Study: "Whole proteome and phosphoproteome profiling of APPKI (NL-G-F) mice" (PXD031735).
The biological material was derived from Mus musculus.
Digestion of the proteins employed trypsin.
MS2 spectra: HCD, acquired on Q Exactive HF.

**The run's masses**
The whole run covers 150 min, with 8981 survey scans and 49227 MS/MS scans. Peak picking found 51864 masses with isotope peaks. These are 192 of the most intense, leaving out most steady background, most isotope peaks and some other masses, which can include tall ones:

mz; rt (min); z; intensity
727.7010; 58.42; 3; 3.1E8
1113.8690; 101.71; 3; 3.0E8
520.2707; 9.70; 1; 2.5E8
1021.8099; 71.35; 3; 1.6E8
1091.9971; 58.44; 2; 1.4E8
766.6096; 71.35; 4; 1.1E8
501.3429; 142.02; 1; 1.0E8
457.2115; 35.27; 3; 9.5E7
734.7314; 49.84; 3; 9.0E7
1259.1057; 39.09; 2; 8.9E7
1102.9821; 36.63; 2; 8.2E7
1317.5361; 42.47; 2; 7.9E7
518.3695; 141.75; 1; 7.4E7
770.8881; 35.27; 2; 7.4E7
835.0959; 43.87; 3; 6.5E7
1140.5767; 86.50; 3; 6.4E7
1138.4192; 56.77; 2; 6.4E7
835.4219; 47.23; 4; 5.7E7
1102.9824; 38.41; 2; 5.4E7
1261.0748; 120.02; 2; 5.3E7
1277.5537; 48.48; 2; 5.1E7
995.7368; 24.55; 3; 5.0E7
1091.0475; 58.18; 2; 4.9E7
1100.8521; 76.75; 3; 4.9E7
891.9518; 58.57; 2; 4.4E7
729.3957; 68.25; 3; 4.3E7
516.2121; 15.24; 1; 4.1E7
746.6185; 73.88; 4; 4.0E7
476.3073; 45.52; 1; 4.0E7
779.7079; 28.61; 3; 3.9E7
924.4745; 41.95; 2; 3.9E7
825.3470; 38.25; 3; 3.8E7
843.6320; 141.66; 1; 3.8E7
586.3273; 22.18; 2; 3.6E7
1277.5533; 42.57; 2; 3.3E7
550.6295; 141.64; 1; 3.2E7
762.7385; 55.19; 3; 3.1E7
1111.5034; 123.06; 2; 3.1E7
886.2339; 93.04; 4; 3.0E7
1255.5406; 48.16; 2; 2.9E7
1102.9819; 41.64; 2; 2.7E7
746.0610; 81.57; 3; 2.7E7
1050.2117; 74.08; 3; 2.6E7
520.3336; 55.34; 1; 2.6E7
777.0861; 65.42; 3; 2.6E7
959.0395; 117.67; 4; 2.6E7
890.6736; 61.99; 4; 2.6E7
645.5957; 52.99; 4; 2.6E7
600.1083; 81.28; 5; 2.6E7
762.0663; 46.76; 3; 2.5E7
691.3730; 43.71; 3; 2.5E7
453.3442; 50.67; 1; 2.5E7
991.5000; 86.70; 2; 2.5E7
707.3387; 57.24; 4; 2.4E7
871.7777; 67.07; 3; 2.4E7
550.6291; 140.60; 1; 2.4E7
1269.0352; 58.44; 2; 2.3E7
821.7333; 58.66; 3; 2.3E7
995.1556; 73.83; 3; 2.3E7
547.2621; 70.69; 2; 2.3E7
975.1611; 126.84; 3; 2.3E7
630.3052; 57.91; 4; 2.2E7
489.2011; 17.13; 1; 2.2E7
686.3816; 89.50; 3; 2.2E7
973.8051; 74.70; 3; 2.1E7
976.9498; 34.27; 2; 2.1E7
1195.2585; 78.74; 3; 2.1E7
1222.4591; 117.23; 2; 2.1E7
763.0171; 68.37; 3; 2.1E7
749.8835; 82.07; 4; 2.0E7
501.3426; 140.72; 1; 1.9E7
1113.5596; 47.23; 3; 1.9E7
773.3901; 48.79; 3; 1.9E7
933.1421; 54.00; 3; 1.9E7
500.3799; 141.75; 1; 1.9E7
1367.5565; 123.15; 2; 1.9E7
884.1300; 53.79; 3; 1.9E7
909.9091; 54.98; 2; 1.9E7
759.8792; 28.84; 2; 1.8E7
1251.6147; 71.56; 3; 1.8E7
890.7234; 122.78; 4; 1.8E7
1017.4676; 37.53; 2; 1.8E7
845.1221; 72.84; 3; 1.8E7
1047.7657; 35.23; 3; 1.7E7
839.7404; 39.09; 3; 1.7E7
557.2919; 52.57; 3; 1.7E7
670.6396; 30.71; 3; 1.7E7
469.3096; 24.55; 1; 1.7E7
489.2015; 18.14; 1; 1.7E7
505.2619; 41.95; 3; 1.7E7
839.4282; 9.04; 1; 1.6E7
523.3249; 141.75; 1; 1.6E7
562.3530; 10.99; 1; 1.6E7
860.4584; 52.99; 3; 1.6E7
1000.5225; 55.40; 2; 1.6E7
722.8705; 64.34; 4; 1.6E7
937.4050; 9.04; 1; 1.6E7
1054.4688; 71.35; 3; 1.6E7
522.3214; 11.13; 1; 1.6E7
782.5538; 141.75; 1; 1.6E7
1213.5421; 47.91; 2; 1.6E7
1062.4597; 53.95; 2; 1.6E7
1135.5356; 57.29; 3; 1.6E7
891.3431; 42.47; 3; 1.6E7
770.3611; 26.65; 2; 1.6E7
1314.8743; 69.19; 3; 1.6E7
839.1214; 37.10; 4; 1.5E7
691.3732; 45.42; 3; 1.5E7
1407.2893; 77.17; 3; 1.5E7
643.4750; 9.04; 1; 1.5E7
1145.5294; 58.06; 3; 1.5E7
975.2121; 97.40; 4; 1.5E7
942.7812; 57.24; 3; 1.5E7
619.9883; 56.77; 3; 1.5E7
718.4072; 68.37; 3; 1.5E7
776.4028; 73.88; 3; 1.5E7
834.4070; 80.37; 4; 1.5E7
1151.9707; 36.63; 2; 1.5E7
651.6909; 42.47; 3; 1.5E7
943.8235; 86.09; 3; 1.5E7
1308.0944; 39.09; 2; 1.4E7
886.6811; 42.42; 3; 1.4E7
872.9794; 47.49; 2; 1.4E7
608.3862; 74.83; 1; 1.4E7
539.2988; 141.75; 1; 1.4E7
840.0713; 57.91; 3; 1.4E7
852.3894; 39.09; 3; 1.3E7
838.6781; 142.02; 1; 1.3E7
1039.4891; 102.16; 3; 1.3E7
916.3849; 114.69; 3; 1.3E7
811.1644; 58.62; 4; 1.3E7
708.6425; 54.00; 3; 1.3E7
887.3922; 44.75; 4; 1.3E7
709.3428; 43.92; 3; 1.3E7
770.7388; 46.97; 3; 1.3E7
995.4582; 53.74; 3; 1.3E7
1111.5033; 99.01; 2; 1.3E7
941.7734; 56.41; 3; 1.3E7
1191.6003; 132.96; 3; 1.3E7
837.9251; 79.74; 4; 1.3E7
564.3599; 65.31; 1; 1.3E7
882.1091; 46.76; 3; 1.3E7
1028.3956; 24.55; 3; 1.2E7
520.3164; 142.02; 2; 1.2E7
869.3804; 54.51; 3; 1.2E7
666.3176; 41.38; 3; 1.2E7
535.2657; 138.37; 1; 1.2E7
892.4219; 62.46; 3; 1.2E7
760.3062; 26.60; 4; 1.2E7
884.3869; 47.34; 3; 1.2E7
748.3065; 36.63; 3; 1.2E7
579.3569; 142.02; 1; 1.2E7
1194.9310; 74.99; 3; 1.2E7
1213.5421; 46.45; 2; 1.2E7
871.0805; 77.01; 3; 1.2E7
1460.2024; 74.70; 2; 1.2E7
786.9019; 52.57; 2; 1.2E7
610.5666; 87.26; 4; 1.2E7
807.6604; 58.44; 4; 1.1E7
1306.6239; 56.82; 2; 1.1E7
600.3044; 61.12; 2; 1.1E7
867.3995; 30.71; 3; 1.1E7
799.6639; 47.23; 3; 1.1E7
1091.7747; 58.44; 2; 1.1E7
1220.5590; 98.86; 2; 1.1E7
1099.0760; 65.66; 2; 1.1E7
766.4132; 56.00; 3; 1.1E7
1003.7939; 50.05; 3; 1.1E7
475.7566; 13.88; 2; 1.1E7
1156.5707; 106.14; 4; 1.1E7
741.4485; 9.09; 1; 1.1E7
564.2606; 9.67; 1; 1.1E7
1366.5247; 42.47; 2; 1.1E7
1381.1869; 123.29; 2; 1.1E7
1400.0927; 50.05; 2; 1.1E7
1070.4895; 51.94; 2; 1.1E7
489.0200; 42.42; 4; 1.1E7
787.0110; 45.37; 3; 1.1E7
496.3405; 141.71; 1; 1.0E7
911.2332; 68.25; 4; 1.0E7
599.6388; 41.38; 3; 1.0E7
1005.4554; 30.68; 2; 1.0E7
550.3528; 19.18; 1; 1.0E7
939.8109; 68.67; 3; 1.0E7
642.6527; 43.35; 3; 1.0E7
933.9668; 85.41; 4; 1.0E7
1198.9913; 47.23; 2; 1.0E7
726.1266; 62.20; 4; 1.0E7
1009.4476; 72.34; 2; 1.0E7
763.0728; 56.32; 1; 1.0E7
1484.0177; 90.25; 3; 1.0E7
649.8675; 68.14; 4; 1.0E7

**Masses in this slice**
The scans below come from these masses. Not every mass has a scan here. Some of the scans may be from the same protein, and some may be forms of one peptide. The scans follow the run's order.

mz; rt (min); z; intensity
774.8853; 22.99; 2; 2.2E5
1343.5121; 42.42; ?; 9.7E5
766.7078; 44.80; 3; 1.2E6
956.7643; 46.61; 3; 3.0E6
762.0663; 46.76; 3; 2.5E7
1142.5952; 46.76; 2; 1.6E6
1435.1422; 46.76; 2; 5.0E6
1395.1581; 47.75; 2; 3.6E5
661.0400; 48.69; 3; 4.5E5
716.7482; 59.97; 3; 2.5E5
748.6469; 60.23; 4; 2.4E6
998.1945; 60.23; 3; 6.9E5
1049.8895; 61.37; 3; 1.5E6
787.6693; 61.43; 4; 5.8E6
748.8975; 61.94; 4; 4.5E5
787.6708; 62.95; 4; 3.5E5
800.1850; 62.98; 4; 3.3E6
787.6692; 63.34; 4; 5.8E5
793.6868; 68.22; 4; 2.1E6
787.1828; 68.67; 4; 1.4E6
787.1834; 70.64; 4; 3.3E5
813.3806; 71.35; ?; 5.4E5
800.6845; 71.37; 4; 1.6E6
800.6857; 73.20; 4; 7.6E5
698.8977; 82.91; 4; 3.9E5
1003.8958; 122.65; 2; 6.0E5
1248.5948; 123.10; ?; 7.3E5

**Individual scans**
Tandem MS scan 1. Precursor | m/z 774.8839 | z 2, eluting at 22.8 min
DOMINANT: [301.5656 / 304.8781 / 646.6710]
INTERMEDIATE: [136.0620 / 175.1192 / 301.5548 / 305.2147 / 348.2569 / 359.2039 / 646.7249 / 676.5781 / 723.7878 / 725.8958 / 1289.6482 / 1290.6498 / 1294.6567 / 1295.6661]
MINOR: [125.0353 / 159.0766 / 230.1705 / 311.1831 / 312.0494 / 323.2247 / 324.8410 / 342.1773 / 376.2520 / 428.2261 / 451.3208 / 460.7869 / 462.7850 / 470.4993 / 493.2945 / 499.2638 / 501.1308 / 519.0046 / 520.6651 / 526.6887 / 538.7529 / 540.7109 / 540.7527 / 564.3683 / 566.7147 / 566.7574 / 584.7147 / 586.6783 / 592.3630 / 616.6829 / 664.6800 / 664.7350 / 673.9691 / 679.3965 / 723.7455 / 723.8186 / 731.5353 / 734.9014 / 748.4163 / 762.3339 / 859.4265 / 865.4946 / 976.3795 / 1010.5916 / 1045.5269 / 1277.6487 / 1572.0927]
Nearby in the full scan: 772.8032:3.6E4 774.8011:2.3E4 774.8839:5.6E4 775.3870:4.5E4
Fragment matches: 175.1192 is y1 +R, 359.2039 is y3 +PS, 493.2945 is b2 +(tmtpro)-TS, 592.3630 is b3 +V, 679.3965 is b4 +S, 865.4946 is b6 +SV, 342.1773 is y3-NH3, 428.2261 is y4-H3PO4, 499.2638 is y5-H3PO4, 859.4265 is y9-H3PO4, 1045.5269 is y11-H3PO4, 748.4163 is b5-H2O, 564.3683 is a3, 725.8958 is parent-H3PO4^2, 305.2147 is cleaved tag
Proposed peptide: (tmtpro)-TSVSSVSAS(ph)PSR
Est. probability: 98%
Next best: -

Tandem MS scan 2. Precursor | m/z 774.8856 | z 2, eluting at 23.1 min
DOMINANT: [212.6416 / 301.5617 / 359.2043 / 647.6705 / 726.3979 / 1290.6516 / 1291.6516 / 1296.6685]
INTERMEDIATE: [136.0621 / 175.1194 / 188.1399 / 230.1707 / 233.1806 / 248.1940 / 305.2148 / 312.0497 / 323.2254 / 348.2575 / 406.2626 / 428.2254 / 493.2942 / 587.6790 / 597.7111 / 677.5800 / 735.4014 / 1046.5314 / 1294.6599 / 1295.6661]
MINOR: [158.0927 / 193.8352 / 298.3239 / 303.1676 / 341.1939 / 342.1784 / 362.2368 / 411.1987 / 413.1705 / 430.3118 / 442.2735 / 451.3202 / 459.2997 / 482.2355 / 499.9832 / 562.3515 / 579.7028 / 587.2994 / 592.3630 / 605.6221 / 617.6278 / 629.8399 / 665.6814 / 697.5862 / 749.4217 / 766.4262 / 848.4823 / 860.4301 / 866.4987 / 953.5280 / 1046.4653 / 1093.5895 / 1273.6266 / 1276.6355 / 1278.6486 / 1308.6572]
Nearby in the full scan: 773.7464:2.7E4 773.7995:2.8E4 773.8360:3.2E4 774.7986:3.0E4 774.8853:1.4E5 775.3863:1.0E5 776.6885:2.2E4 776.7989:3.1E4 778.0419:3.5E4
Same precursor as scan 1 and at about the same time. The peaks in common include that scan's b2, b3, y1 and y3.
Fragment matches: 175.1194 is y1 +R, 359.2043 is y3 +PS, 406.2626 is b1 +(tmtpro)-T, 493.2942 is b2 +S, 592.3630 is b3 +V, 766.4262 is b5 +SS, 158.0927 is y1-NH3, 341.1939 is y3-H2O, 342.1784 is y3-NH3, 428.2254 is y4-H3PO4, 305.2148 is cleaved tag
Proposed peptide: (tmtpro)-TSVSSVSAS(ph)PSR
Est. probability: 90%
Next best: -

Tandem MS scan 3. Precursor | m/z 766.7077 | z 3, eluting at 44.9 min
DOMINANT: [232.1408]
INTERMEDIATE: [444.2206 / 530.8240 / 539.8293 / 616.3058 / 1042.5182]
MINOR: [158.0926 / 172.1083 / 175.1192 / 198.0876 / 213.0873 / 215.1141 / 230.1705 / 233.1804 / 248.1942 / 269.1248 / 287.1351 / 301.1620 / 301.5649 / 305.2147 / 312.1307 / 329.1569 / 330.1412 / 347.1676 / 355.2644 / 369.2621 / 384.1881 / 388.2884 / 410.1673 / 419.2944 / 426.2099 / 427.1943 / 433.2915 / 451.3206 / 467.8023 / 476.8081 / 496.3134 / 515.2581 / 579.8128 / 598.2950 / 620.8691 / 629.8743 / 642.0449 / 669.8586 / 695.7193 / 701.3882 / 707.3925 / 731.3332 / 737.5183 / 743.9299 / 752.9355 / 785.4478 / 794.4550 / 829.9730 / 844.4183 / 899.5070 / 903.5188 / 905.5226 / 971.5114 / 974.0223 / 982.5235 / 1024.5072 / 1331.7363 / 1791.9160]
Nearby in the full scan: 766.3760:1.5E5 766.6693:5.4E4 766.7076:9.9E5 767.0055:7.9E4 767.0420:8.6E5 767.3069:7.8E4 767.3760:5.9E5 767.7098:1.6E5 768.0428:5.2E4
Fragment matches: none made
Proposed peptide: none found

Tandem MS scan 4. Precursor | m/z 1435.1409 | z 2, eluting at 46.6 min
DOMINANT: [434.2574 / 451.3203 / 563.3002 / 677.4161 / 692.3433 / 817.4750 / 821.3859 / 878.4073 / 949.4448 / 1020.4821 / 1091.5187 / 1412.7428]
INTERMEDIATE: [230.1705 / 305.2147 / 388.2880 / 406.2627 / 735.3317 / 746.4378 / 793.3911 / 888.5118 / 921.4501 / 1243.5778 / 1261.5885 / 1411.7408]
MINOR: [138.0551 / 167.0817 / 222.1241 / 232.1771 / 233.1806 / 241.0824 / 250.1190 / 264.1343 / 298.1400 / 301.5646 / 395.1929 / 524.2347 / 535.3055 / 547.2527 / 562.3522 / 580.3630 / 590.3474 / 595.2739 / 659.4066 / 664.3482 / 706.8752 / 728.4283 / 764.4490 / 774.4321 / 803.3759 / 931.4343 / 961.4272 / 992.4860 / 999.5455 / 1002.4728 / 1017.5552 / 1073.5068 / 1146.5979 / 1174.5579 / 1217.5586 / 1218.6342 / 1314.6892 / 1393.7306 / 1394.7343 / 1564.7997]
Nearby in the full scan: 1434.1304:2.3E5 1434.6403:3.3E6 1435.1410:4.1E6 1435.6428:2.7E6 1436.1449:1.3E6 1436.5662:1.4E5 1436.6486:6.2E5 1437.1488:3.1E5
Fragment matches: 451.3203 is y1 +K(tmtpro), 580.3630 is y2 +E, 677.4161 is y3 +P, 434.2574 is b1 +(tmtpro)-E, 563.3002 is b2 +E, 692.3433 is b3 +E, 821.3859 is b4 +E, 878.4073 is b5 +G, 949.4448 is b6 +A, 1020.4821 is b7 +A, 1091.5187 is b8 +A, 562.3522 is y2-H2O, 659.4066 is y3-H2O, 746.4378 is y4-H3PO4, 817.4750 is y5-H3PO4, 888.5118 is y6-H3PO4, 1017.5552 is y7-H3PO4, 1146.5979 is y8-H3PO4, 1314.6892 is y10-H3PO4, 1411.7408 is y11-H3PO4, 803.3759 is b4-H2O, 931.4343 is b6-H2O, 1002.4728 is b7-H2O, 1073.5068 is b8-H2O, 1174.5579 is b9-H2O, 1261.5885 is b10-H3PO4, 406.2627 is a1, 535.3055 is a2, 664.3482 is a3, 793.3911 is a4, 921.4501 is a6, 992.4860 is a7, 298.1400 is internal-PAE, 395.1929 is internal-PPAE, 524.2347 is internal-PPAEE, 595.2739 is internal-PPAEEA, 305.2147 is cleaved tag, 1412.7428 is y11-H3PO4 isotope
Proposed peptide: (tmtpro)-EEEEGAAATS(ph)PPAEEAAS(ph)PEK(tmtpro) via the M+1 peak
Est. probability: 80%
Next best: (tmtpro)-EEEEGAAAT(ph)SPPAEEAAS(ph)PEK(tmtpro) via the M+1 peak [15%]
Too few site-determining ions to place the modification firmly.

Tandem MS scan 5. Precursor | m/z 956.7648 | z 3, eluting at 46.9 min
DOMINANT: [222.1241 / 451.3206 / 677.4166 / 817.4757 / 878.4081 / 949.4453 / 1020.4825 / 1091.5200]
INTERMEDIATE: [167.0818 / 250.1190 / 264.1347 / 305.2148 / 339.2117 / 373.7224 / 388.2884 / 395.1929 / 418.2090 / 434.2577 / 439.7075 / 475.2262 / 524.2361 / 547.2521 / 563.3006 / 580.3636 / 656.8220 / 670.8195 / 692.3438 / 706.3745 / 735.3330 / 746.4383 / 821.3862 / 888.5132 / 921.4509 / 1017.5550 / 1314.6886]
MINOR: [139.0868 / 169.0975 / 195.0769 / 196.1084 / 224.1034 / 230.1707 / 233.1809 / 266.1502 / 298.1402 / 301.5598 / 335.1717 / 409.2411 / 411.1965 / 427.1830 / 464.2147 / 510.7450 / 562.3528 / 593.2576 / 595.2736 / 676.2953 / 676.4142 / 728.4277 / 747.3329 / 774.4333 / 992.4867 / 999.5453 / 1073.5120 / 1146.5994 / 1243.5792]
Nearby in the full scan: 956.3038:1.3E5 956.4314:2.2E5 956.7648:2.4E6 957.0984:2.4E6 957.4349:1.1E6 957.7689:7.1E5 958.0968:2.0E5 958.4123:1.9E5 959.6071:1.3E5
Fragment matches: 451.3206 is y1 +K(tmtpro), 580.3636 is y2 +E, 677.4166 is y3 +P, 339.2117 is y3^2, 434.2577 is b1 +(tmtpro)-E, 563.3006 is b2 +E, 692.3438 is b3 +E, 821.3862 is b4 +E, 878.4081 is b5 +G, 949.4453 is b6 +A, 1020.4825 is b7 +A, 1091.5200 is b8 +A, 562.3528 is y2-H2O, 746.4383 is y4-H3PO4, 373.7224 is y4-H3PO4^2, 817.4757 is y5-H3PO4, 409.2411 is y5-H3PO4^2, 888.5132 is y6-H3PO4, 1017.5550 is y7-H3PO4, 1146.5994 is y8-H3PO4, 1314.6886 is y10-H3PO4, 706.3745 is y11-H3PO4^2, 1073.5120 is b8-H2O, 921.4509 is a6, 992.4867 is a7, 169.0975 is internal-PA, 266.1502 is internal-PPA, 298.1402 is internal-PAE, 395.1929 is internal-PPAE, 427.1830 is internal-PAEE, 524.2361 is internal-PPAEE, 595.2736 is internal-PPAEEA, 305.2148 is cleaved tag
Proposed peptide: (tmtpro)-EEEEGAAATS(ph)PPAEEAAS(ph)PEK(tmtpro)
Est. probability: 95%
Next best: -

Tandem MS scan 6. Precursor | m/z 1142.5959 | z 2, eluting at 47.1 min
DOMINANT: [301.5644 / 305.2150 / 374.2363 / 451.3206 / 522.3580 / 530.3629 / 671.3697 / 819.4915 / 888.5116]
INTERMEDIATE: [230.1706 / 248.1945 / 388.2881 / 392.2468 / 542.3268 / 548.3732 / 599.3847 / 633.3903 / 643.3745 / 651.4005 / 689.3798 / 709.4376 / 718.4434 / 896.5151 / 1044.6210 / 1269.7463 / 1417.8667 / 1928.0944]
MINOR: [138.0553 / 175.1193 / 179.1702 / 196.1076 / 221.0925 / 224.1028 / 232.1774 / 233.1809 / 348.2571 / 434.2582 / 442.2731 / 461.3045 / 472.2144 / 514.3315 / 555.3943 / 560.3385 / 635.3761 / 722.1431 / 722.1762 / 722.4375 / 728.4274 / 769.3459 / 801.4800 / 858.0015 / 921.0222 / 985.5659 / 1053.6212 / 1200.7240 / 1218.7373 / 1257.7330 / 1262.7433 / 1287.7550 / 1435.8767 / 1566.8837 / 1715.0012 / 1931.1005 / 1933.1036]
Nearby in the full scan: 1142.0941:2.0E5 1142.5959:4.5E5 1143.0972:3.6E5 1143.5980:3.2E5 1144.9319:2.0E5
Fragment matches: 451.3206 is y1 +K(tmtpro), 522.3580 is y2 +A, 651.4005 is y3 +E, 722.4375 is y4 +A, 819.4915 is y5 +P, 472.2144 is b1 +(tmtpro)-S(ph), 769.3459 is b4 +PAE, 633.3903 is y3-H2O, 801.4800 is y5-H2O, 888.5116 is y6-H3PO4, 1417.8667 is y8-H3PO4, 709.4376 is y8-H3PO4^2, 1715.0012 is y11-H3PO4, 858.0015 is y11-H3PO4^2, 542.3268 is b3-H3PO4, 671.3697 is b4-H3PO4, 1200.7240 is b6-H3PO4, 305.2150 is cleaved tag
Proposed peptide: (tmtpro)-S(ph)PAEPK(tmtpro)S(ph)PAEAK(tmtpro)
Est. probability: 99%
Next best: -

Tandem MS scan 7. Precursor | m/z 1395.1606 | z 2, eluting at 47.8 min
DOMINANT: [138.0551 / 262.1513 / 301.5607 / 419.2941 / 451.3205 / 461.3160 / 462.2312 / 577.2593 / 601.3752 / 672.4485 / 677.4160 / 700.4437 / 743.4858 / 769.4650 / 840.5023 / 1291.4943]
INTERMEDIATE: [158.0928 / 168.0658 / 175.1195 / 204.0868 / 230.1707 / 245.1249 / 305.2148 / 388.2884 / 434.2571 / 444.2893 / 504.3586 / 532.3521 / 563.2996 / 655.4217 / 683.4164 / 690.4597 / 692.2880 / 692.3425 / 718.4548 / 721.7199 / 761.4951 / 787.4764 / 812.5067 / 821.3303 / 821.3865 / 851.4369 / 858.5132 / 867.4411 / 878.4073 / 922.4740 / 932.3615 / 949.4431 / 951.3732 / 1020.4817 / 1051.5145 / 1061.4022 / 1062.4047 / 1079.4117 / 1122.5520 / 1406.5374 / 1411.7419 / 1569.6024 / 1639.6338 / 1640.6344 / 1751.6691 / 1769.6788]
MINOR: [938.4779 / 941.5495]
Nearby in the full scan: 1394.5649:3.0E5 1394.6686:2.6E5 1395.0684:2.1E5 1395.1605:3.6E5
Fragment matches: 451.3205 is y1 +K(tmtpro), 677.4160 is y3 +PE, 434.2571 is b1 +(tmtpro)-E, 563.2996 is b2 +E, 692.3425 is b3 +E, 821.3865 is b4 +E, 878.4073 is b5 +G, 949.4431 is b6 +A, 1020.4817 is b7 +A, 1411.7419 is y11-H3PO4, 305.2148 is cleaved tag
Proposed peptide: (tmtpro)-EEEEGAAATSPPAEEAAS(ph)PEK(tmtpro) via the M+1 peak
Est. probability: 85%
Next best: another sequence or form [15%]

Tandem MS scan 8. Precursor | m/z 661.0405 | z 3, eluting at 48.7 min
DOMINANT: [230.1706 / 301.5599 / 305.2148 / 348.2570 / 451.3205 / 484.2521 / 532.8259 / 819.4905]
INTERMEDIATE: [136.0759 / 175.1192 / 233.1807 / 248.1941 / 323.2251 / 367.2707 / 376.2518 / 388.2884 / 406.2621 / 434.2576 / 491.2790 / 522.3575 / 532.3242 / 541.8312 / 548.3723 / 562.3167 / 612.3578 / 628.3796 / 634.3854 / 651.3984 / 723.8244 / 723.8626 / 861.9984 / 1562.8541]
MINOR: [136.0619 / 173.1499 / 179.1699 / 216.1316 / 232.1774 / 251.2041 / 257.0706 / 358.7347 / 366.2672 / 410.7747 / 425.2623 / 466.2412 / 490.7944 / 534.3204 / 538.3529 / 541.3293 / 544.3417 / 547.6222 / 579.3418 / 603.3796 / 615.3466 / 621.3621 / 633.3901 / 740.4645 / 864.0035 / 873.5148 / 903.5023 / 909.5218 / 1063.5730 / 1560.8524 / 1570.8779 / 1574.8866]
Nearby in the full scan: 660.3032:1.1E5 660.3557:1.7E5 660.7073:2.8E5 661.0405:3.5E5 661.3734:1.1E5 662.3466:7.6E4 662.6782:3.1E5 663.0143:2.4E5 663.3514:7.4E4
Fragment matches: 451.3205 is y1 +K(tmtpro), 522.3575 is y2 +A, 651.3984 is y3 +E, 819.4905 is y5 +PA, 434.2576 is b1 +(tmtpro)-E, 491.2790 is b2 +G, 562.3167 is b3 +A, 633.3901 is y3-H2O, 532.3242 is b5-H3PO4^2, 406.2621 is a1, 534.3204 is a3, 305.2148 is cleaved tag, 532.8259 is b5-H3PO4^2 isotope
Proposed peptide: (tmtpro)-EGAK(tmtpro)S(ph)PAEAK(tmtpro) via the M+1 peak
Est. probability: 99%
Next best: -

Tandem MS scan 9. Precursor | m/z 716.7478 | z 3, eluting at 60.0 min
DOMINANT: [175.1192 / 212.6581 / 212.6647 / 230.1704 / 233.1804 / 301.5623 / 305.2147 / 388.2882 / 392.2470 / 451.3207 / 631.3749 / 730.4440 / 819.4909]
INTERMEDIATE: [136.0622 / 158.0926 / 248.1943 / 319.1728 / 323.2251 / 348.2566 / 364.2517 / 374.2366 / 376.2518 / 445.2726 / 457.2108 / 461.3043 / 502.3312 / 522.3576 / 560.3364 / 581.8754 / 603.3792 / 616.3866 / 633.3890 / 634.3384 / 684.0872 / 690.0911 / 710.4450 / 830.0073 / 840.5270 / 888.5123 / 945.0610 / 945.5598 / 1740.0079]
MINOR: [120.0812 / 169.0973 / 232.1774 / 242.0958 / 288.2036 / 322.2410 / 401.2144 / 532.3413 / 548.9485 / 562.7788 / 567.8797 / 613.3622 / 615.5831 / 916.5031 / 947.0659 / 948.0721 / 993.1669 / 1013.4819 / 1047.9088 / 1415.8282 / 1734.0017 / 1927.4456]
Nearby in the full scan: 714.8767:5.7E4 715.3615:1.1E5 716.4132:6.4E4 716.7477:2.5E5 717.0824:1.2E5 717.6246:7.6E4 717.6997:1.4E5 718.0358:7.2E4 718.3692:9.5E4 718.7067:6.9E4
Fragment matches: 451.3207 is y1 +K(tmtpro), 522.3576 is y2 +A, 819.4909 is y5 +PAE, 392.2470 is b1 +(tmtpro)-S, 560.3364 is b3 +PA, 631.3749 is b4 +A, 730.4440 is b5 +V, 581.8754 is b6^2 +K(tmtpro), 633.3890 is y3-H2O, 888.5123 is y6-H3PO4, 710.4450 is y8-H3PO4^2, 830.0073 is y11-H3PO4^2, 613.3622 is b4-H2O, 616.3866 is b7-H3PO4^2, 364.2517 is a1, 461.3043 is a2, 532.3413 is a3, 603.3792 is a4, 684.0872 is parent-H3PO4^3, 305.2147 is cleaved tag
Proposed peptide: (tmtpro)-SPAAVK(tmtpro)S(ph)PAEAK(tmtpro)
Est. probability: 99%
Next best: -

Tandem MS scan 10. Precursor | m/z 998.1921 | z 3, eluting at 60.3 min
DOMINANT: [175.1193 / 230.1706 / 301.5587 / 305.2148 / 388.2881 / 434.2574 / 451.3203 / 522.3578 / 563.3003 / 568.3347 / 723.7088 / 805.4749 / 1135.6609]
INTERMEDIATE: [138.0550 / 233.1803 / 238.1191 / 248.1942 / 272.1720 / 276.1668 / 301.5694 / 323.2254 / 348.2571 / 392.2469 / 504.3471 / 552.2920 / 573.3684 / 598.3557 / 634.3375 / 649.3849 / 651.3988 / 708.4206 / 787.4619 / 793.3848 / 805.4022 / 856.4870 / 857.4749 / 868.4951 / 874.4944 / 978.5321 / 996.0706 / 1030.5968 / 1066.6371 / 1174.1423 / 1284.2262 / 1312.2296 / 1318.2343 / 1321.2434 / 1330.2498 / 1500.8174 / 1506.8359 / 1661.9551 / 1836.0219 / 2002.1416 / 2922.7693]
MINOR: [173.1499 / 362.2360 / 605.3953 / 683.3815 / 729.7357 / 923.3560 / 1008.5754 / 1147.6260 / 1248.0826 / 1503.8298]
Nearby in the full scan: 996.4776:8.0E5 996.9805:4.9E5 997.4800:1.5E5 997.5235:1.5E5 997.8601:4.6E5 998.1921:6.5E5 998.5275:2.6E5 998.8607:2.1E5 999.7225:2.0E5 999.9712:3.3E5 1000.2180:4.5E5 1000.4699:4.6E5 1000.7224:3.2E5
Fragment matches: 451.3203 is y1 +K(tmtpro), 522.3578 is y2 +A, 651.3988 is y3 +E, 708.4206 is y4 +G, 805.4749 is y5 +P, 434.2574 is b1 +(tmtpro)-E, 563.3003 is b2 +E, 634.3375 is b3 +A, 1066.6371 is b4 +K(tmtpro), 504.3471 is y2-H2O, 787.4619 is y5-H2O, 874.4944 is y6-H3PO4, 1135.6609 is b5-H3PO4, 568.3347 is b5-H3PO4^2, 305.2148 is cleaved tag
Proposed peptide: (tmtpro)-EEAK(tmtpro)S(ph)PGEAK(tmtpro)S(ph)PGEAK(tmtpro) via the M+1 peak
Est. probability: 99%
Next best: -

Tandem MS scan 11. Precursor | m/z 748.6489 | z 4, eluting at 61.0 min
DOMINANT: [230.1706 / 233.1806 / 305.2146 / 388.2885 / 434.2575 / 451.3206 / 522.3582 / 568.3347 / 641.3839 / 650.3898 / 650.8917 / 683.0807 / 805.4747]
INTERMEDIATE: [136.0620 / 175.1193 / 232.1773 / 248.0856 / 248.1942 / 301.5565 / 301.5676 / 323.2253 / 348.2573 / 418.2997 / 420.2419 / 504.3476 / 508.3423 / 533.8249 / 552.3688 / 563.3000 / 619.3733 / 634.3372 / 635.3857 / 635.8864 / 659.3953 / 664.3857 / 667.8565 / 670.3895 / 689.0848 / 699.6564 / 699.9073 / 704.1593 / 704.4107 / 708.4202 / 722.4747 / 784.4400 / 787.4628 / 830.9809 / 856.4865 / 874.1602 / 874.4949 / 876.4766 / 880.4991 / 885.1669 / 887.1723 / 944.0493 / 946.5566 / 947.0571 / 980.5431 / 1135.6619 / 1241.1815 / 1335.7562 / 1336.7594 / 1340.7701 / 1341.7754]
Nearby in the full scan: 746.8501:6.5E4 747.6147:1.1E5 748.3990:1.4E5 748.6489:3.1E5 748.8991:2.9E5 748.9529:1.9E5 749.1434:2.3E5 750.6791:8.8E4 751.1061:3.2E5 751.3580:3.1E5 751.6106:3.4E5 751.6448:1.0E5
Fragment matches: 451.3206 is y1 +K(tmtpro), 522.3582 is y2 +A, 708.4202 is y4 +GE, 805.4747 is y5 +P, 434.2575 is b1 +(tmtpro)-E, 563.3000 is b2 +E, 634.3372 is b3 +A, 533.8249 is b4^2 +K(tmtpro), 504.3476 is y2-H2O, 787.4628 is y5-H2O, 874.4949 is y6-H3PO4, 830.9809 is y11-H3PO4^2, 1135.6619 is b5-H3PO4, 568.3347 is b5-H3PO4^2, 305.2146 is cleaved tag
Proposed peptide: (tmtpro)-EEAK(tmtpro)S(ph)PGEAK(tmtpro)S(ph)PGEAK(tmtpro)
Est. probability: 99%
Next best: -

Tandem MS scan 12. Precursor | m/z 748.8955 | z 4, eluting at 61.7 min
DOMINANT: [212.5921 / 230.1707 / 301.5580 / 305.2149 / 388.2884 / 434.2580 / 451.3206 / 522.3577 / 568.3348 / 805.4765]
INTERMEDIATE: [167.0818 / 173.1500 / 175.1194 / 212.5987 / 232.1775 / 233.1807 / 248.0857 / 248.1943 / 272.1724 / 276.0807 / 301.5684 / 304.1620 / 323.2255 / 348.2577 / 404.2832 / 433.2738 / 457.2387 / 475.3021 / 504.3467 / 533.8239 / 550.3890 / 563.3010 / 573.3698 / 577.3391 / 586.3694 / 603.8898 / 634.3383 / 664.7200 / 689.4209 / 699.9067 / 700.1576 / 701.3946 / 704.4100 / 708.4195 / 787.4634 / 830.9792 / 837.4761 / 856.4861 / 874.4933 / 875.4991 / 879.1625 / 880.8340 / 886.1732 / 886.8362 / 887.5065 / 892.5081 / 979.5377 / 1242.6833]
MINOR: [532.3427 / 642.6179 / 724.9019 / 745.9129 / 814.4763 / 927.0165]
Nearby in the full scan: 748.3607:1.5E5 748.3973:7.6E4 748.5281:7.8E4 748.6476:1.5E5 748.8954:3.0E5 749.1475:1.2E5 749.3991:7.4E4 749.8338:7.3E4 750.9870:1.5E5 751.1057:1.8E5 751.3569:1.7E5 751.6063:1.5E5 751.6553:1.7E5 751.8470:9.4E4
Fragment matches: 451.3206 is y1 +K(tmtpro), 522.3577 is y2 +A, 708.4195 is y4 +GE, 805.4765 is y5 +P, 434.2580 is b1 +(tmtpro)-E, 563.3010 is b2 +E, 634.3383 is b3 +A, 533.8239 is b4^2 +K(tmtpro), 504.3467 is y2-H2O, 787.4634 is y5-H2O, 874.4933 is y6-H3PO4, 689.4209 is y8-H3PO4^2, 830.9792 is y11-H3PO4^2, 568.3348 is b5-H3PO4^2, 305.2149 is cleaved tag, 875.4991 is y6-H3PO4 isotope
Proposed peptide: (tmtpro)-EEAK(tmtpro)S(ph)PGEAK(tmtpro)S(ph)PGEAK(tmtpro) via the M+1 peak
Est. probability: 99%
Next best: -

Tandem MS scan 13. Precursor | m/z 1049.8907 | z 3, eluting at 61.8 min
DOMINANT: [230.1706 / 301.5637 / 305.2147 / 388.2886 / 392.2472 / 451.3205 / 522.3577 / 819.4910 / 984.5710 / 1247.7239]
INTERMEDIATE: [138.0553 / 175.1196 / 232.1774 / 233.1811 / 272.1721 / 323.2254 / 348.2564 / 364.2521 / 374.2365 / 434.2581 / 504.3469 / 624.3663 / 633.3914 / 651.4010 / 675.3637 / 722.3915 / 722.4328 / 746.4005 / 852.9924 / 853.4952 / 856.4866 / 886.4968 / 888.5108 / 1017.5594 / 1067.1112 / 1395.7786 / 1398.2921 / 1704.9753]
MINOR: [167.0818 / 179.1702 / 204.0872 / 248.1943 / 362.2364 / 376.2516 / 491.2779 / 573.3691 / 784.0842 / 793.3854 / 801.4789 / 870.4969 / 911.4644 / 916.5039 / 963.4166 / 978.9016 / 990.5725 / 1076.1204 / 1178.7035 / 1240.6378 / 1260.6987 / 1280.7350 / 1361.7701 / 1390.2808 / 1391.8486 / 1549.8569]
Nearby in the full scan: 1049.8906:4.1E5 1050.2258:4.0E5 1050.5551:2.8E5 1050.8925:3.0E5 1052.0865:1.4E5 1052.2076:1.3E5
Fragment matches: 451.3205 is y1 +K(tmtpro), 522.3577 is y2 +A, 651.4010 is y3 +E, 722.4328 is y4 +A, 819.4910 is y5 +P, 392.2472 is b1 +(tmtpro)-S, 675.3637 is b4 +PGE, 746.4005 is b5 +A, 1178.7035 is b6 +K(tmtpro), 504.3469 is y2-H2O, 633.3914 is y3-H2O, 801.4789 is y5-H2O, 888.5108 is y6-H3PO4, 1391.8486 is y8-H3PO4, 1704.9753 is y11-H3PO4, 852.9924 is y11-H3PO4^2, 1247.7239 is b7-H3PO4, 624.3663 is b7-H3PO4^2, 364.2521 is a1, 305.2147 is cleaved tag, 853.4952 is y11-H3PO4^2 isotope
Proposed peptide: (tmtpro)-SPGEAK(tmtpro)S(ph)PSEAK(tmtpro)S(ph)PAEAK(tmtpro)
Est. probability: 99%
Next best: -

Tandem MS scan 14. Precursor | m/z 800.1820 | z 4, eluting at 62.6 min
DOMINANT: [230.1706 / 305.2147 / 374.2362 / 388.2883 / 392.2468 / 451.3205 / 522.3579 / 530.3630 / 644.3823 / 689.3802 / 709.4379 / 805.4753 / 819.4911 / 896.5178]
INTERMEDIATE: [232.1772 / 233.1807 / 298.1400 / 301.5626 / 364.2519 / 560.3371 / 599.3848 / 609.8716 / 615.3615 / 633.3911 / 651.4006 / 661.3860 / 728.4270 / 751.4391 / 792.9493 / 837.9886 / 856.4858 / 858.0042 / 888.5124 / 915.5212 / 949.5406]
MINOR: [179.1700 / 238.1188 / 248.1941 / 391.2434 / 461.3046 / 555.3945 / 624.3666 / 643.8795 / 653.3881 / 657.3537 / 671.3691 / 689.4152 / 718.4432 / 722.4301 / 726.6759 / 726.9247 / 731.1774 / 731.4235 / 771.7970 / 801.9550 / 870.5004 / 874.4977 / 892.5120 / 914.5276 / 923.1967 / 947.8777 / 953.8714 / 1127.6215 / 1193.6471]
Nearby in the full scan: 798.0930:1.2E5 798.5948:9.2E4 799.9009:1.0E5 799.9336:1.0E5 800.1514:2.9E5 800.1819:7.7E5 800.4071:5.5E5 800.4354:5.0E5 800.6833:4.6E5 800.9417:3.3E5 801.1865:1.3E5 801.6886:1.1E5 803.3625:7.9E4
Against scan 6, the neutral mass is about 913.52 Da heavier. Recurring here: that scan's y1, y2, y3 and y5.
Fragment matches: 451.3205 is y1 +K(tmtpro), 522.3579 is y2 +A, 651.4006 is y3 +E, 819.4911 is y5 +PA, 392.2468 is b1 +(tmtpro)-S, 560.3371 is b3 +PA, 689.3802 is b4 +E, 609.8716 is b6^2 +PK(tmtpro), 633.3911 is y3-H2O, 888.5124 is y6-H3PO4, 709.4379 is y8-H3PO4^2, 858.0042 is y11-H3PO4^2, 671.3691 is b4-H2O, 644.3823 is b7-H3PO4^2, 728.4270 is b9-H3PO4^2, 792.9493 is b10-H3PO4^2, 364.2519 is a1, 461.3046 is a2, 661.3860 is a4, 298.1400 is internal-PAE, 530.3630 is internal-PK(tmtpro), 305.2147 is cleaved tag
Proposed peptide: (tmtpro)-SPAEPK(tmtpro)S(ph)PAEPK(tmtpro)S(ph)PAEAK(tmtpro)
Est. probability: 99%
Next best: -

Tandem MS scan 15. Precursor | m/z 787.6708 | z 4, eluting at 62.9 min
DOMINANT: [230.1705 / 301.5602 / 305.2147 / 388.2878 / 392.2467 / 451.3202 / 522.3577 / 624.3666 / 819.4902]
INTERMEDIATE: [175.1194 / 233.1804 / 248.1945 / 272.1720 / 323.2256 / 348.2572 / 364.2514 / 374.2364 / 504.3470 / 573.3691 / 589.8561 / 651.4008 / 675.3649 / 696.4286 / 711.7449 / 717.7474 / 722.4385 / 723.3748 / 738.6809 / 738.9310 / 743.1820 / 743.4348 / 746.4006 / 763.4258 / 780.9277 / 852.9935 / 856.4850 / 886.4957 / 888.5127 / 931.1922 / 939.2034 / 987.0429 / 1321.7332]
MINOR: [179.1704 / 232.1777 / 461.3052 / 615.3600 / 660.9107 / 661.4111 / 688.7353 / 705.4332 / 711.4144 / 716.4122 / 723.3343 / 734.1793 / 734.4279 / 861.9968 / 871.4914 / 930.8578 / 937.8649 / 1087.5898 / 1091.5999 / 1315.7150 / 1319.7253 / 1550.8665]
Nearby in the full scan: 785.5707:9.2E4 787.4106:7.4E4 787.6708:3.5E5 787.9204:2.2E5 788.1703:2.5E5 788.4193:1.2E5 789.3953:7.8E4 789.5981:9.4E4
Same neutral mass as scan 13, in a different charge state. Shared peaks include that scan's b1, b4, b5, y1, y2, y3, y4 and y5.
Fragment matches: 451.3202 is y1 +K(tmtpro), 522.3577 is y2 +A, 651.4008 is y3 +E, 722.4385 is y4 +A, 819.4902 is y5 +P, 392.2467 is b1 +(tmtpro)-S, 675.3649 is b4 +PGE, 746.4006 is b5 +A, 589.8561 is b6^2 +K(tmtpro), 504.3470 is y2-H2O, 888.5127 is y6-H3PO4, 660.9107 is y7-H3PO4^2, 696.4286 is y8-H3PO4^2, 852.9935 is y11-H3PO4^2, 624.3666 is b7-H3PO4^2, 716.4122 is b9-H3PO4^2, 780.9277 is b10-H3PO4^2, 364.2514 is a1, 461.3052 is a2, 305.2147 is cleaved tag, 661.4111 is y7-H3PO4^2 isotope
Proposed peptide: (tmtpro)-SPGEAK(tmtpro)S(ph)PSEAK(tmtpro)S(ph)PAEAK(tmtpro)
Est. probability: 99%
Next best: -

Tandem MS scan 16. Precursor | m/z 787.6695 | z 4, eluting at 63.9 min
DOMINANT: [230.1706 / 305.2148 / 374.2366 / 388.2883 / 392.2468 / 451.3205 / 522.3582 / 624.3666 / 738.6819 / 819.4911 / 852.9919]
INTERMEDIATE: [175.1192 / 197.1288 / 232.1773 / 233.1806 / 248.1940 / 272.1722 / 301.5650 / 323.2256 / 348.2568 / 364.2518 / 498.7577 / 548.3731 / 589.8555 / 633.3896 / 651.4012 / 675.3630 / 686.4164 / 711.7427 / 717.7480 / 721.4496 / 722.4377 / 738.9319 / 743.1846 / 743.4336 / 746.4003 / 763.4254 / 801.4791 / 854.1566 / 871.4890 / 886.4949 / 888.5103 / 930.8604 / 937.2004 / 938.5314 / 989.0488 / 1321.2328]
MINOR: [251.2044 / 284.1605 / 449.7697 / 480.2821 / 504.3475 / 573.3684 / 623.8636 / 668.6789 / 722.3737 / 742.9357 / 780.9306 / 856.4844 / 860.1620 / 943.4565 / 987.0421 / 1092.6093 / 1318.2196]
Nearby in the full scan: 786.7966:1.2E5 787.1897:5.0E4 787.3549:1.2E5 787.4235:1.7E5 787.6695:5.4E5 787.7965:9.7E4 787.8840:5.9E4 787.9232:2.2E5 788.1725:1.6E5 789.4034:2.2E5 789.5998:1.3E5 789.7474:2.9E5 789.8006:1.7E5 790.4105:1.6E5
Same neutral mass as scan 13, at another charge, but 2 min later. Recurring here: scan 13's b1, b4, b5, y1, y2, y3, y4 and y5.
Fragment matches: 451.3205 is y1 +K(tmtpro), 522.3582 is y2 +A, 651.4012 is y3 +E, 722.4377 is y4 +A, 819.4911 is y5 +P, 392.2468 is b1 +(tmtpro)-S, 675.3630 is b4 +PGE, 746.4003 is b5 +A, 589.8555 is b6^2 +K(tmtpro), 504.3475 is y2-H2O, 633.3896 is y3-H2O, 801.4791 is y5-H2O, 888.5103 is y6-H3PO4, 852.9919 is y11-H3PO4^2, 624.3666 is b7-H3PO4^2, 780.9306 is b10-H3PO4^2, 364.2518 is a1, 305.2148 is cleaved tag
Proposed peptide: (tmtpro)-SPGEAK(tmtpro)S(ph)PSEAK(tmtpro)S(ph)PAEAK(tmtpro)
Est. probability: 99%
Next best: -

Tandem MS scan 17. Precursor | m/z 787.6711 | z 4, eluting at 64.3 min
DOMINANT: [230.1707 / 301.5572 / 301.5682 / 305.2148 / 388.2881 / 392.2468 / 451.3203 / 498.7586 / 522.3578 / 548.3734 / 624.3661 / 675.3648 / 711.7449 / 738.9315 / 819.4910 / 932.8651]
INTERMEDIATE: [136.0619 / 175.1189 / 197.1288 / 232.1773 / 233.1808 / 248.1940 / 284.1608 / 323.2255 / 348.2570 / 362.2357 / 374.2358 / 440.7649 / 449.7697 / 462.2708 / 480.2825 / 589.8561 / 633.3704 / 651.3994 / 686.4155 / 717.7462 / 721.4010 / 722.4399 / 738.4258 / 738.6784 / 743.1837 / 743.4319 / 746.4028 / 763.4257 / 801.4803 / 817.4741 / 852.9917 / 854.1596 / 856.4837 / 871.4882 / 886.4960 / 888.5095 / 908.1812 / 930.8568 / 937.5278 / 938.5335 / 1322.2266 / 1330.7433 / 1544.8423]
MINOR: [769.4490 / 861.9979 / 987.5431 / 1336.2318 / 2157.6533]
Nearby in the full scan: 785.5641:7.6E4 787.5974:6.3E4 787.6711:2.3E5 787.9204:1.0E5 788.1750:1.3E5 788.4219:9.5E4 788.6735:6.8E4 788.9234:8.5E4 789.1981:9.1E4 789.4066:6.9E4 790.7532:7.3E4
Same precursor as scan 15. Recurring here: scan 15's b4, b5, b6^2, y1, y2, y3, y4 and y5.
Fragment matches: 451.3203 is y1 +K(tmtpro), 522.3578 is y2 +A, 651.3994 is y3 +E, 722.4399 is y4 +A, 819.4910 is y5 +P, 392.2468 is b1 +(tmtpro)-S, 675.3648 is b4 +PGE, 746.4028 is b5 +A, 589.8561 is b6^2 +K(tmtpro), 721.4010 is b12^3, 801.4803 is y5-H2O, 888.5095 is y6-H3PO4, 852.9917 is y11-H3PO4^2, 624.3661 is b7-H3PO4^2, 817.4741 is internal-PSEAK(tmtpro), 305.2148 is cleaved tag
Proposed peptide: (tmtpro)-SPGEAK(tmtpro)S(ph)PSEAK(tmtpro)S(ph)PAEAK(tmtpro)
Est. probability: 95%
Next best: -

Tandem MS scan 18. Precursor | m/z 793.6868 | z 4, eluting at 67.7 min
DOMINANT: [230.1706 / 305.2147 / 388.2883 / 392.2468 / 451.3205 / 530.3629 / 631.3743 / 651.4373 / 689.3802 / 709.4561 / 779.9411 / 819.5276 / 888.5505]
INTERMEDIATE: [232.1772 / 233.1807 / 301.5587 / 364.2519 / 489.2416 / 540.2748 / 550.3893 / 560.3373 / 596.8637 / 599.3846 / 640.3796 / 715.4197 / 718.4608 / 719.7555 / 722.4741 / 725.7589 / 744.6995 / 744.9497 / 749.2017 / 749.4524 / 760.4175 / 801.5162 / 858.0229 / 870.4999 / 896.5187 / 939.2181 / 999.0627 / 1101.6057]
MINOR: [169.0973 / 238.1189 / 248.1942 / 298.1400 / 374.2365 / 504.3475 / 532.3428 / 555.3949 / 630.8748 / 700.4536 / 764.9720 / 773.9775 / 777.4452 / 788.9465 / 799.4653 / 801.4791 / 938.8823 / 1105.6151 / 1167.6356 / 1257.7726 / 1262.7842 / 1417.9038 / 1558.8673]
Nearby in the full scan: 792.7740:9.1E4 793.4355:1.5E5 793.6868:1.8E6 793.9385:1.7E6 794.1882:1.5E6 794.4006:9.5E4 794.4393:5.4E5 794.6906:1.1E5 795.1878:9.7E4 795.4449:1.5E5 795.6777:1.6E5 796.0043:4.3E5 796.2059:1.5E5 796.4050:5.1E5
Fragment matches: 451.3205 is y1 +K(tmtpro), 550.3893 is y2 +V, 651.4373 is y3 +T, 722.4741 is y4 +A, 819.5276 is y5 +P, 392.2468 is b1 +(tmtpro)-S, 560.3373 is b3 +PA, 689.3802 is b4 +E, 760.4175 is b5 +A, 596.8637 is b6^2 +K(tmtpro), 801.5162 is y5-H2O, 888.5505 is y6-H3PO4, 1417.9038 is y8-H3PO4, 709.4561 is y8-H3PO4^2, 773.9775 is y9-H3PO4^2, 858.0229 is y11-H3PO4^2, 631.3743 is b7-H3PO4^2, 715.4197 is b9-H3PO4^2, 1558.8673 is b10-H3PO4, 779.9411 is b10-H3PO4^2, 364.2519 is a1, 532.3428 is a3, 169.0973 is internal-PA, 298.1400 is internal-PAE, 504.3475 is internal-AK(tmtpro), 530.3629 is internal-PK(tmtpro), 801.4791 is internal-PAEAK(tmtpro), 305.2147 is cleaved tag
Proposed peptide: (tmtpro)-SPAEAK(tmtpro)S(ph)PAEPK(tmtpro)S(ph)PATVK(tmtpro)
Est. probability: 99%
Next best: -

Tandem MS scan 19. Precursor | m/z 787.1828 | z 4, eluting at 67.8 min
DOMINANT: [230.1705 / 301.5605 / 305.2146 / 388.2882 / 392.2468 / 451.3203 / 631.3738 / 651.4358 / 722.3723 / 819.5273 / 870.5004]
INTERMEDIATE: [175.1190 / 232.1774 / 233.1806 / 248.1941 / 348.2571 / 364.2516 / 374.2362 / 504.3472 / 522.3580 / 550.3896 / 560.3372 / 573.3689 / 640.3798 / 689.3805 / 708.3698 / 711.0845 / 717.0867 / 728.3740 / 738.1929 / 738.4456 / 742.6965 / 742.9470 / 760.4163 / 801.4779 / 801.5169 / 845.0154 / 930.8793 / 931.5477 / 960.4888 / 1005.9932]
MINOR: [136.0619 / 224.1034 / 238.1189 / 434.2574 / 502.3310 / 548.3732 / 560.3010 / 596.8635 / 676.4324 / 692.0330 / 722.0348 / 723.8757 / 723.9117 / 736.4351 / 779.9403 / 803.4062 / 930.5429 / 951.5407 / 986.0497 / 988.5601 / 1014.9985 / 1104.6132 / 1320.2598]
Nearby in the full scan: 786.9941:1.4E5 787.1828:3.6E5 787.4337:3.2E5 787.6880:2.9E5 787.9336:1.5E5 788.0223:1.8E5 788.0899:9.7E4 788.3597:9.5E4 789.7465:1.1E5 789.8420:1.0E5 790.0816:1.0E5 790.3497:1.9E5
Fragment matches: 451.3203 is y1 +K(tmtpro), 550.3896 is y2 +V, 651.4358 is y3 +T, 819.5273 is y5 +PA, 392.2468 is b1 +(tmtpro)-S, 560.3372 is b3 +PA, 689.3805 is b4 +E, 760.4163 is b5 +A, 596.8635 is b6^2 +K(tmtpro), 801.5169 is y5-H2O, 736.4351 is y8-H2O^2, 845.0154 is y11-H3PO4^2, 631.3738 is b7-H3PO4^2, 779.9403 is b10-H3PO4^2, 364.2516 is a1, 801.4779 is internal-PAEAK(tmtpro), 305.2146 is cleaved tag
Proposed peptide: (tmtpro)-SPAEAK(tmtpro)S(ph)PAEAK(tmtpro)S(ph)PATVK(tmtpro)
Est. probability: 99%
Next best: -

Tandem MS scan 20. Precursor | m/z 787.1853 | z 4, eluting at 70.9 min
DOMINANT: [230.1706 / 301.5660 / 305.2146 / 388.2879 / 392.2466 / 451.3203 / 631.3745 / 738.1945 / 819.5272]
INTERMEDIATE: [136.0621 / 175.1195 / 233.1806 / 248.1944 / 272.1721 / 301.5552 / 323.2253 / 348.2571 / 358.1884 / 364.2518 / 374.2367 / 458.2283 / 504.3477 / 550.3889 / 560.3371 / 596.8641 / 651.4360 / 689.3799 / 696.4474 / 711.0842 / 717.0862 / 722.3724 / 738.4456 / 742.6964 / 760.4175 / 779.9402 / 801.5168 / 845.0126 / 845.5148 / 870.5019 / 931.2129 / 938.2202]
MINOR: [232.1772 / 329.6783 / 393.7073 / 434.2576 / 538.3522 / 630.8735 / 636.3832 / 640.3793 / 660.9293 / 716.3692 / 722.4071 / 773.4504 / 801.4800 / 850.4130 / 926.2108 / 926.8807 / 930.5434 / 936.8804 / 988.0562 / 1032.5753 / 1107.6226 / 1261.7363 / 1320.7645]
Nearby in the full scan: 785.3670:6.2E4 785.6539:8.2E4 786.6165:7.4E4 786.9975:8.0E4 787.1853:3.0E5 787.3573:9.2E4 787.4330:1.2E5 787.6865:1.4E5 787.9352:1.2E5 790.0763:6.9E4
Same precursor as scan 19, but 3 min later. Shared peaks include that scan's b3, b4, b5, b6^2, y1, y2, y3 and y5.
Fragment matches: 451.3203 is y1 +K(tmtpro), 550.3889 is y2 +V, 651.4360 is y3 +T, 819.5272 is y5 +PA, 392.2466 is b1 +(tmtpro)-S, 560.3371 is b3 +PA, 689.3799 is b4 +E, 760.4175 is b5 +A, 596.8641 is b6^2 +K(tmtpro), 801.5168 is y5-H2O, 660.9293 is y7-H3PO4^2, 696.4474 is y8-H3PO4^2, 845.0126 is y11-H3PO4^2, 1261.7363 is b7-H3PO4, 631.3745 is b7-H3PO4^2, 779.9402 is b10-H3PO4^2, 364.2518 is a1, 504.3477 is internal-AK(tmtpro), 801.4800 is internal-PAEAK(tmtpro), 305.2146 is cleaved tag, 845.5148 is y11-H3PO4^2 isotope
Proposed peptide: (tmtpro)-SPAEAK(tmtpro)S(ph)PAEAK(tmtpro)S(ph)PATVK(tmtpro)
Est. probability: 99%
Next best: -

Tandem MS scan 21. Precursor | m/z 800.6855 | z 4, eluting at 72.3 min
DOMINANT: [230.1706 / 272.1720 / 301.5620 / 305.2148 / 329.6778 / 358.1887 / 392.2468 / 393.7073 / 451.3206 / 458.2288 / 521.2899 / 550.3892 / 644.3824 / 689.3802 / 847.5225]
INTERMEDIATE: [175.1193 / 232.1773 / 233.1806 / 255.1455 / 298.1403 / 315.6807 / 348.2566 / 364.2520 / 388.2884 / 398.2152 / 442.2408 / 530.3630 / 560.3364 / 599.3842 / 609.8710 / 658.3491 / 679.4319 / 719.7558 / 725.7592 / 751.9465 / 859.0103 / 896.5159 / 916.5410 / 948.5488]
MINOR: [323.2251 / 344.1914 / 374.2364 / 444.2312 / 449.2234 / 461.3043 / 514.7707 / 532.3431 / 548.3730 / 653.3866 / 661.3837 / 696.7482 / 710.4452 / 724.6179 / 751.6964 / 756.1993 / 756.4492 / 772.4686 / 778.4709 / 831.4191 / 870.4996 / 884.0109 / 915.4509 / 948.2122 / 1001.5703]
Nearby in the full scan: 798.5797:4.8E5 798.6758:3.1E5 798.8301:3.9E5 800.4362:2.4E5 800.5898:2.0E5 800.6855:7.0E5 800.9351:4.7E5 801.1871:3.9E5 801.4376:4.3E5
Fragment matches: 451.3206 is y1 +K(tmtpro), 550.3892 is y2 +V, 679.4319 is y3 +E, 847.5225 is y5 +PA, 392.2468 is b1 +(tmtpro)-S, 560.3364 is b3 +PA, 689.3802 is b4 +E, 609.8710 is b6^2 +PK(tmtpro), 916.5410 is y6-H3PO4, 710.4452 is y8-H3PO4^2, 859.0103 is y11-H3PO4^2, 644.3824 is b7-H3PO4^2, 364.2520 is a1, 461.3043 is a2, 532.3431 is a3, 661.3837 is a4, 298.1403 is internal-PAE, 305.2148 is cleaved tag
Proposed peptide: (tmtpro)-SPAEPK(tmtpro)S(ph)PAEAK(tmtpro)S(ph)PAEVK(tmtpro)
Est. probability: 99%
Next best: -

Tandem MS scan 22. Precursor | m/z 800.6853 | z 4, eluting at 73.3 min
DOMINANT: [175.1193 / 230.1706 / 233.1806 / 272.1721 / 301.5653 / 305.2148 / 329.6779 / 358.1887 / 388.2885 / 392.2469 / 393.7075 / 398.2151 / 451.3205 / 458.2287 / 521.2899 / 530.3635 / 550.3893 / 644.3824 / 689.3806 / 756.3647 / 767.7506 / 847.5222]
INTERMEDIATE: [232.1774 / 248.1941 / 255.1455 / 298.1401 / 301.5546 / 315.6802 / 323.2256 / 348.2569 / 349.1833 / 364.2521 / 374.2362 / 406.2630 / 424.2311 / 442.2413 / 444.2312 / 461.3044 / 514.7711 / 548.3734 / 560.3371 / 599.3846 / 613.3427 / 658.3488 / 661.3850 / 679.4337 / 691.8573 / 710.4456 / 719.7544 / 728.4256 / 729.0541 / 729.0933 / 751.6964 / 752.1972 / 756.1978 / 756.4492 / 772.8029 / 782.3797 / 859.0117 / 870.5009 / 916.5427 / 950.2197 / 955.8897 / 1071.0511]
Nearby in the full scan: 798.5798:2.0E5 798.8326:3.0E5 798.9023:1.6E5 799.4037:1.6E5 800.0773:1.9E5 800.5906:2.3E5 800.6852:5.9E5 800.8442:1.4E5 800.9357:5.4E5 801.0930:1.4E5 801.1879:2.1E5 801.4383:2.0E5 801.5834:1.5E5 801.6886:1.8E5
The same precursor as scan 21. Recurring here: scan 21's b1, b3, b4, y1, y2, y3 and y5.
Fragment matches: 451.3205 is y1 +K(tmtpro), 550.3893 is y2 +V, 679.4337 is y3 +E, 847.5222 is y5 +PA, 392.2469 is b1 +(tmtpro)-S, 560.3371 is b3 +PA, 689.3806 is b4 +E, 916.5427 is y6-H3PO4, 710.4456 is y8-H3PO4^2, 859.0117 is y11-H3PO4^2, 644.3824 is b7-H3PO4^2, 728.4256 is b9-H3PO4^2, 364.2521 is a1, 461.3044 is a2, 661.3850 is a4, 298.1401 is internal-PAE, 305.2148 is cleaved tag
Proposed peptide: (tmtpro)-SPAEPK(tmtpro)S(ph)PAEAK(tmtpro)S(ph)PAEVK(tmtpro)
Est. probability: 99%
Next best: -

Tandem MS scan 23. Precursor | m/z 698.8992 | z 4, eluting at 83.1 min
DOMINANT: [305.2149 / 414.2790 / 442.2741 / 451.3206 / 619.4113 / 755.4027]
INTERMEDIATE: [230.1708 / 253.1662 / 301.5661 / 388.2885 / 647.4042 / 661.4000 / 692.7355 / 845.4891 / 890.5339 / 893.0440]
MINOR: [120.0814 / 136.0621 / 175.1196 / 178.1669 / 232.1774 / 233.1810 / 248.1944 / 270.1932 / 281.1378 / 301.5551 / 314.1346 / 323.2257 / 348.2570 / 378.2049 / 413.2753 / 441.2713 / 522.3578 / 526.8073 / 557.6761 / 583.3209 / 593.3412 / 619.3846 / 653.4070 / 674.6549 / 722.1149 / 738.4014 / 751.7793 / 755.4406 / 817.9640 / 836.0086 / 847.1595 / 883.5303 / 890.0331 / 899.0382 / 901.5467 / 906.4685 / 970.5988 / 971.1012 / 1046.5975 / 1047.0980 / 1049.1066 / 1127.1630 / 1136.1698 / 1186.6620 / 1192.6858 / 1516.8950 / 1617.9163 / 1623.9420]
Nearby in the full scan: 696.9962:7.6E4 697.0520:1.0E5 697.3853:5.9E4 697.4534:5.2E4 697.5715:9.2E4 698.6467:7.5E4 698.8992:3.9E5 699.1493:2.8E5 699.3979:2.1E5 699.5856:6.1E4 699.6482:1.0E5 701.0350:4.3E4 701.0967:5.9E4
Fragment matches: 451.3206 is y1 +K(tmtpro), 522.3578 is y2 +A, 619.4113 is y3 +P, 442.2741 is b1 +(tmtpro)-H, 755.4027 is b4 +PTD, 378.2049 is b4^2, 738.4014 is b10^2, 253.1662 is y2-NH3^2, 836.0086 is y10-H3PO4^2, 970.5988 is y12-H3PO4^2, 1127.1630 is y15-H3PO4^2, 414.2790 is a1, 270.1932 is internal-IR, 314.1346 is internal-PTD, 583.3209 is internal-PTDIR, 305.2149 is cleaved tag, 971.1012 is y12-H3PO4^2 isotope
Proposed peptide: (tmtpro)-HPTDIRPPEQVK(tmtpro)S(ph)PAK(tmtpro)
Est. probability: 90%
Next best: -

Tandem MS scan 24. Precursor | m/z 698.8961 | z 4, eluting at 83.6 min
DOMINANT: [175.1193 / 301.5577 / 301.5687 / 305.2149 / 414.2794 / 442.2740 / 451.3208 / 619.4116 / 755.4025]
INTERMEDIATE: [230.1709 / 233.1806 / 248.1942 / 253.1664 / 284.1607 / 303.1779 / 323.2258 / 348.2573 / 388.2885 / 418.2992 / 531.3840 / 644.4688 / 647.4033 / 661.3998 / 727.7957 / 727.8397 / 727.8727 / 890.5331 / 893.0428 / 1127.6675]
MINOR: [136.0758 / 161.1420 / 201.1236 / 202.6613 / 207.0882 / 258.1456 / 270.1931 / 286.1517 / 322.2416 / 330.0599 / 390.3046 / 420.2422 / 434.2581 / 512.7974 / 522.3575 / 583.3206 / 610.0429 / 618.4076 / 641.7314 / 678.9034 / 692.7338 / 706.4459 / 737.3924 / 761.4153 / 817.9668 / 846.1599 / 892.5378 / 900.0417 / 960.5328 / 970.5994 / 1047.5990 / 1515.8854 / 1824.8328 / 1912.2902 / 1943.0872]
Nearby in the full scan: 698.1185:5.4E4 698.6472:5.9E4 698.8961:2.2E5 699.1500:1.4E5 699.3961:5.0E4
The same precursor as scan 23. Recurring here: scan 23's b1, b4, y1, y2 and y3.
Fragment matches: 451.3208 is y1 +K(tmtpro), 522.3575 is y2 +A, 619.4116 is y3 +P, 442.2740 is b1 +(tmtpro)-H, 755.4025 is b4 +PTD, 512.7974 is b6^2 +IR, 253.1664 is y2-NH3^2, 970.5994 is y12-H3PO4^2, 737.3924 is b4-H2O, 414.2794 is a1, 583.3206 is internal-PTDIR, 305.2149 is cleaved tag
Proposed peptide: (tmtpro)-HPTDIRPPEQVK(tmtpro)S(ph)PAK(tmtpro)
Est. probability: 90%
Next best: -

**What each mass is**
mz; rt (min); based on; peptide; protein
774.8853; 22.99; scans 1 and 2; (tmtpro)-TSVSSVSAS(ph)PSR; Nefh
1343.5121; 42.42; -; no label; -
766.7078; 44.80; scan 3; no label; -
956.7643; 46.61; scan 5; (tmtpro)-EEEEGAAATS(ph)PPAEEAAS(ph)PEK(tmtpro); Nefh
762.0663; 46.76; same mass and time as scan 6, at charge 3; (tmtpro)-S(ph)PAEPK(tmtpro)S(ph)PAEAK(tmtpro); Nefh
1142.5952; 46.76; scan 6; (tmtpro)-S(ph)PAEPK(tmtpro)S(ph)PAEAK(tmtpro); Nefh
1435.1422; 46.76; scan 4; (tmtpro)-EEEEGAAATS(ph)PPAEEAAS(ph)PEK(tmtpro) via the M+1 peak (site uncertain); Nefh
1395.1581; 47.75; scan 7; (tmtpro)-EEEEGAAATSPPAEEAAS(ph)PEK(tmtpro) via the M+1 peak; Nefh
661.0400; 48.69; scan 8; (tmtpro)-EGAK(tmtpro)S(ph)PAEAK(tmtpro) via the M+1 peak; Nefh
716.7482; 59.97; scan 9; (tmtpro)-SPAAVK(tmtpro)S(ph)PAEAK(tmtpro); Nefh
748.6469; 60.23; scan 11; (tmtpro)-EEAK(tmtpro)S(ph)PGEAK(tmtpro)S(ph)PGEAK(tmtpro); Nefh
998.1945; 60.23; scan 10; (tmtpro)-EEAK(tmtpro)S(ph)PGEAK(tmtpro)S(ph)PGEAK(tmtpro) via the M+1 peak; Nefh
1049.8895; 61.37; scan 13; (tmtpro)-SPGEAK(tmtpro)S(ph)PSEAK(tmtpro)S(ph)PAEAK(tmtpro); Nefh
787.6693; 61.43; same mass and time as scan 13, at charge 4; (tmtpro)-SPGEAK(tmtpro)S(ph)PSEAK(tmtpro)S(ph)PAEAK(tmtpro); Nefh
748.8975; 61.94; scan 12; (tmtpro)-EEAK(tmtpro)S(ph)PGEAK(tmtpro)S(ph)PGEAK(tmtpro) via the M+1 peak; Nefh
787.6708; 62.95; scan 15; (tmtpro)-SPGEAK(tmtpro)S(ph)PSEAK(tmtpro)S(ph)PAEAK(tmtpro); Nefh
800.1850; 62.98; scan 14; (tmtpro)-SPAEPK(tmtpro)S(ph)PAEPK(tmtpro)S(ph)PAEAK(tmtpro); Nefh
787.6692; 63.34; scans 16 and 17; (tmtpro)-SPGEAK(tmtpro)S(ph)PSEAK(tmtpro)S(ph)PAEAK(tmtpro); Nefh
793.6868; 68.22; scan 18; (tmtpro)-SPAEAK(tmtpro)S(ph)PAEPK(tmtpro)S(ph)PATVK(tmtpro); Nefh
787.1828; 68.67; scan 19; (tmtpro)-SPAEAK(tmtpro)S(ph)PAEAK(tmtpro)S(ph)PATVK(tmtpro); Nefh
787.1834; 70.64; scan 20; (tmtpro)-SPAEAK(tmtpro)S(ph)PAEAK(tmtpro)S(ph)PATVK(tmtpro); Nefh
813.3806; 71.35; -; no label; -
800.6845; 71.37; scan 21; (tmtpro)-SPAEPK(tmtpro)S(ph)PAEAK(tmtpro)S(ph)PAEVK(tmtpro); Nefh
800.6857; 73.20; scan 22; (tmtpro)-SPAEPK(tmtpro)S(ph)PAEAK(tmtpro)S(ph)PAEVK(tmtpro); Nefh
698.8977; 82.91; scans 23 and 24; (tmtpro)-HPTDIRPPEQVK(tmtpro)S(ph)PAK(tmtpro); Nefh
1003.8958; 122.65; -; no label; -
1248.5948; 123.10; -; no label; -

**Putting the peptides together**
- Scans 1, 2, 4, 5, 6, 7, 8, 9, 10, 11, 12, 13, 14, 15, 16, 17, 18, 19, 20, 21, 22, 23 and 24: 12 peptides of Neurofilament heavy polypeptide (Nefh, P19246). These scans cover residues 53-64, 491-511, 519-534, 559-606, 625-642, 685-702, 721-732, 779-788 and 847-862 of its 1090 residues.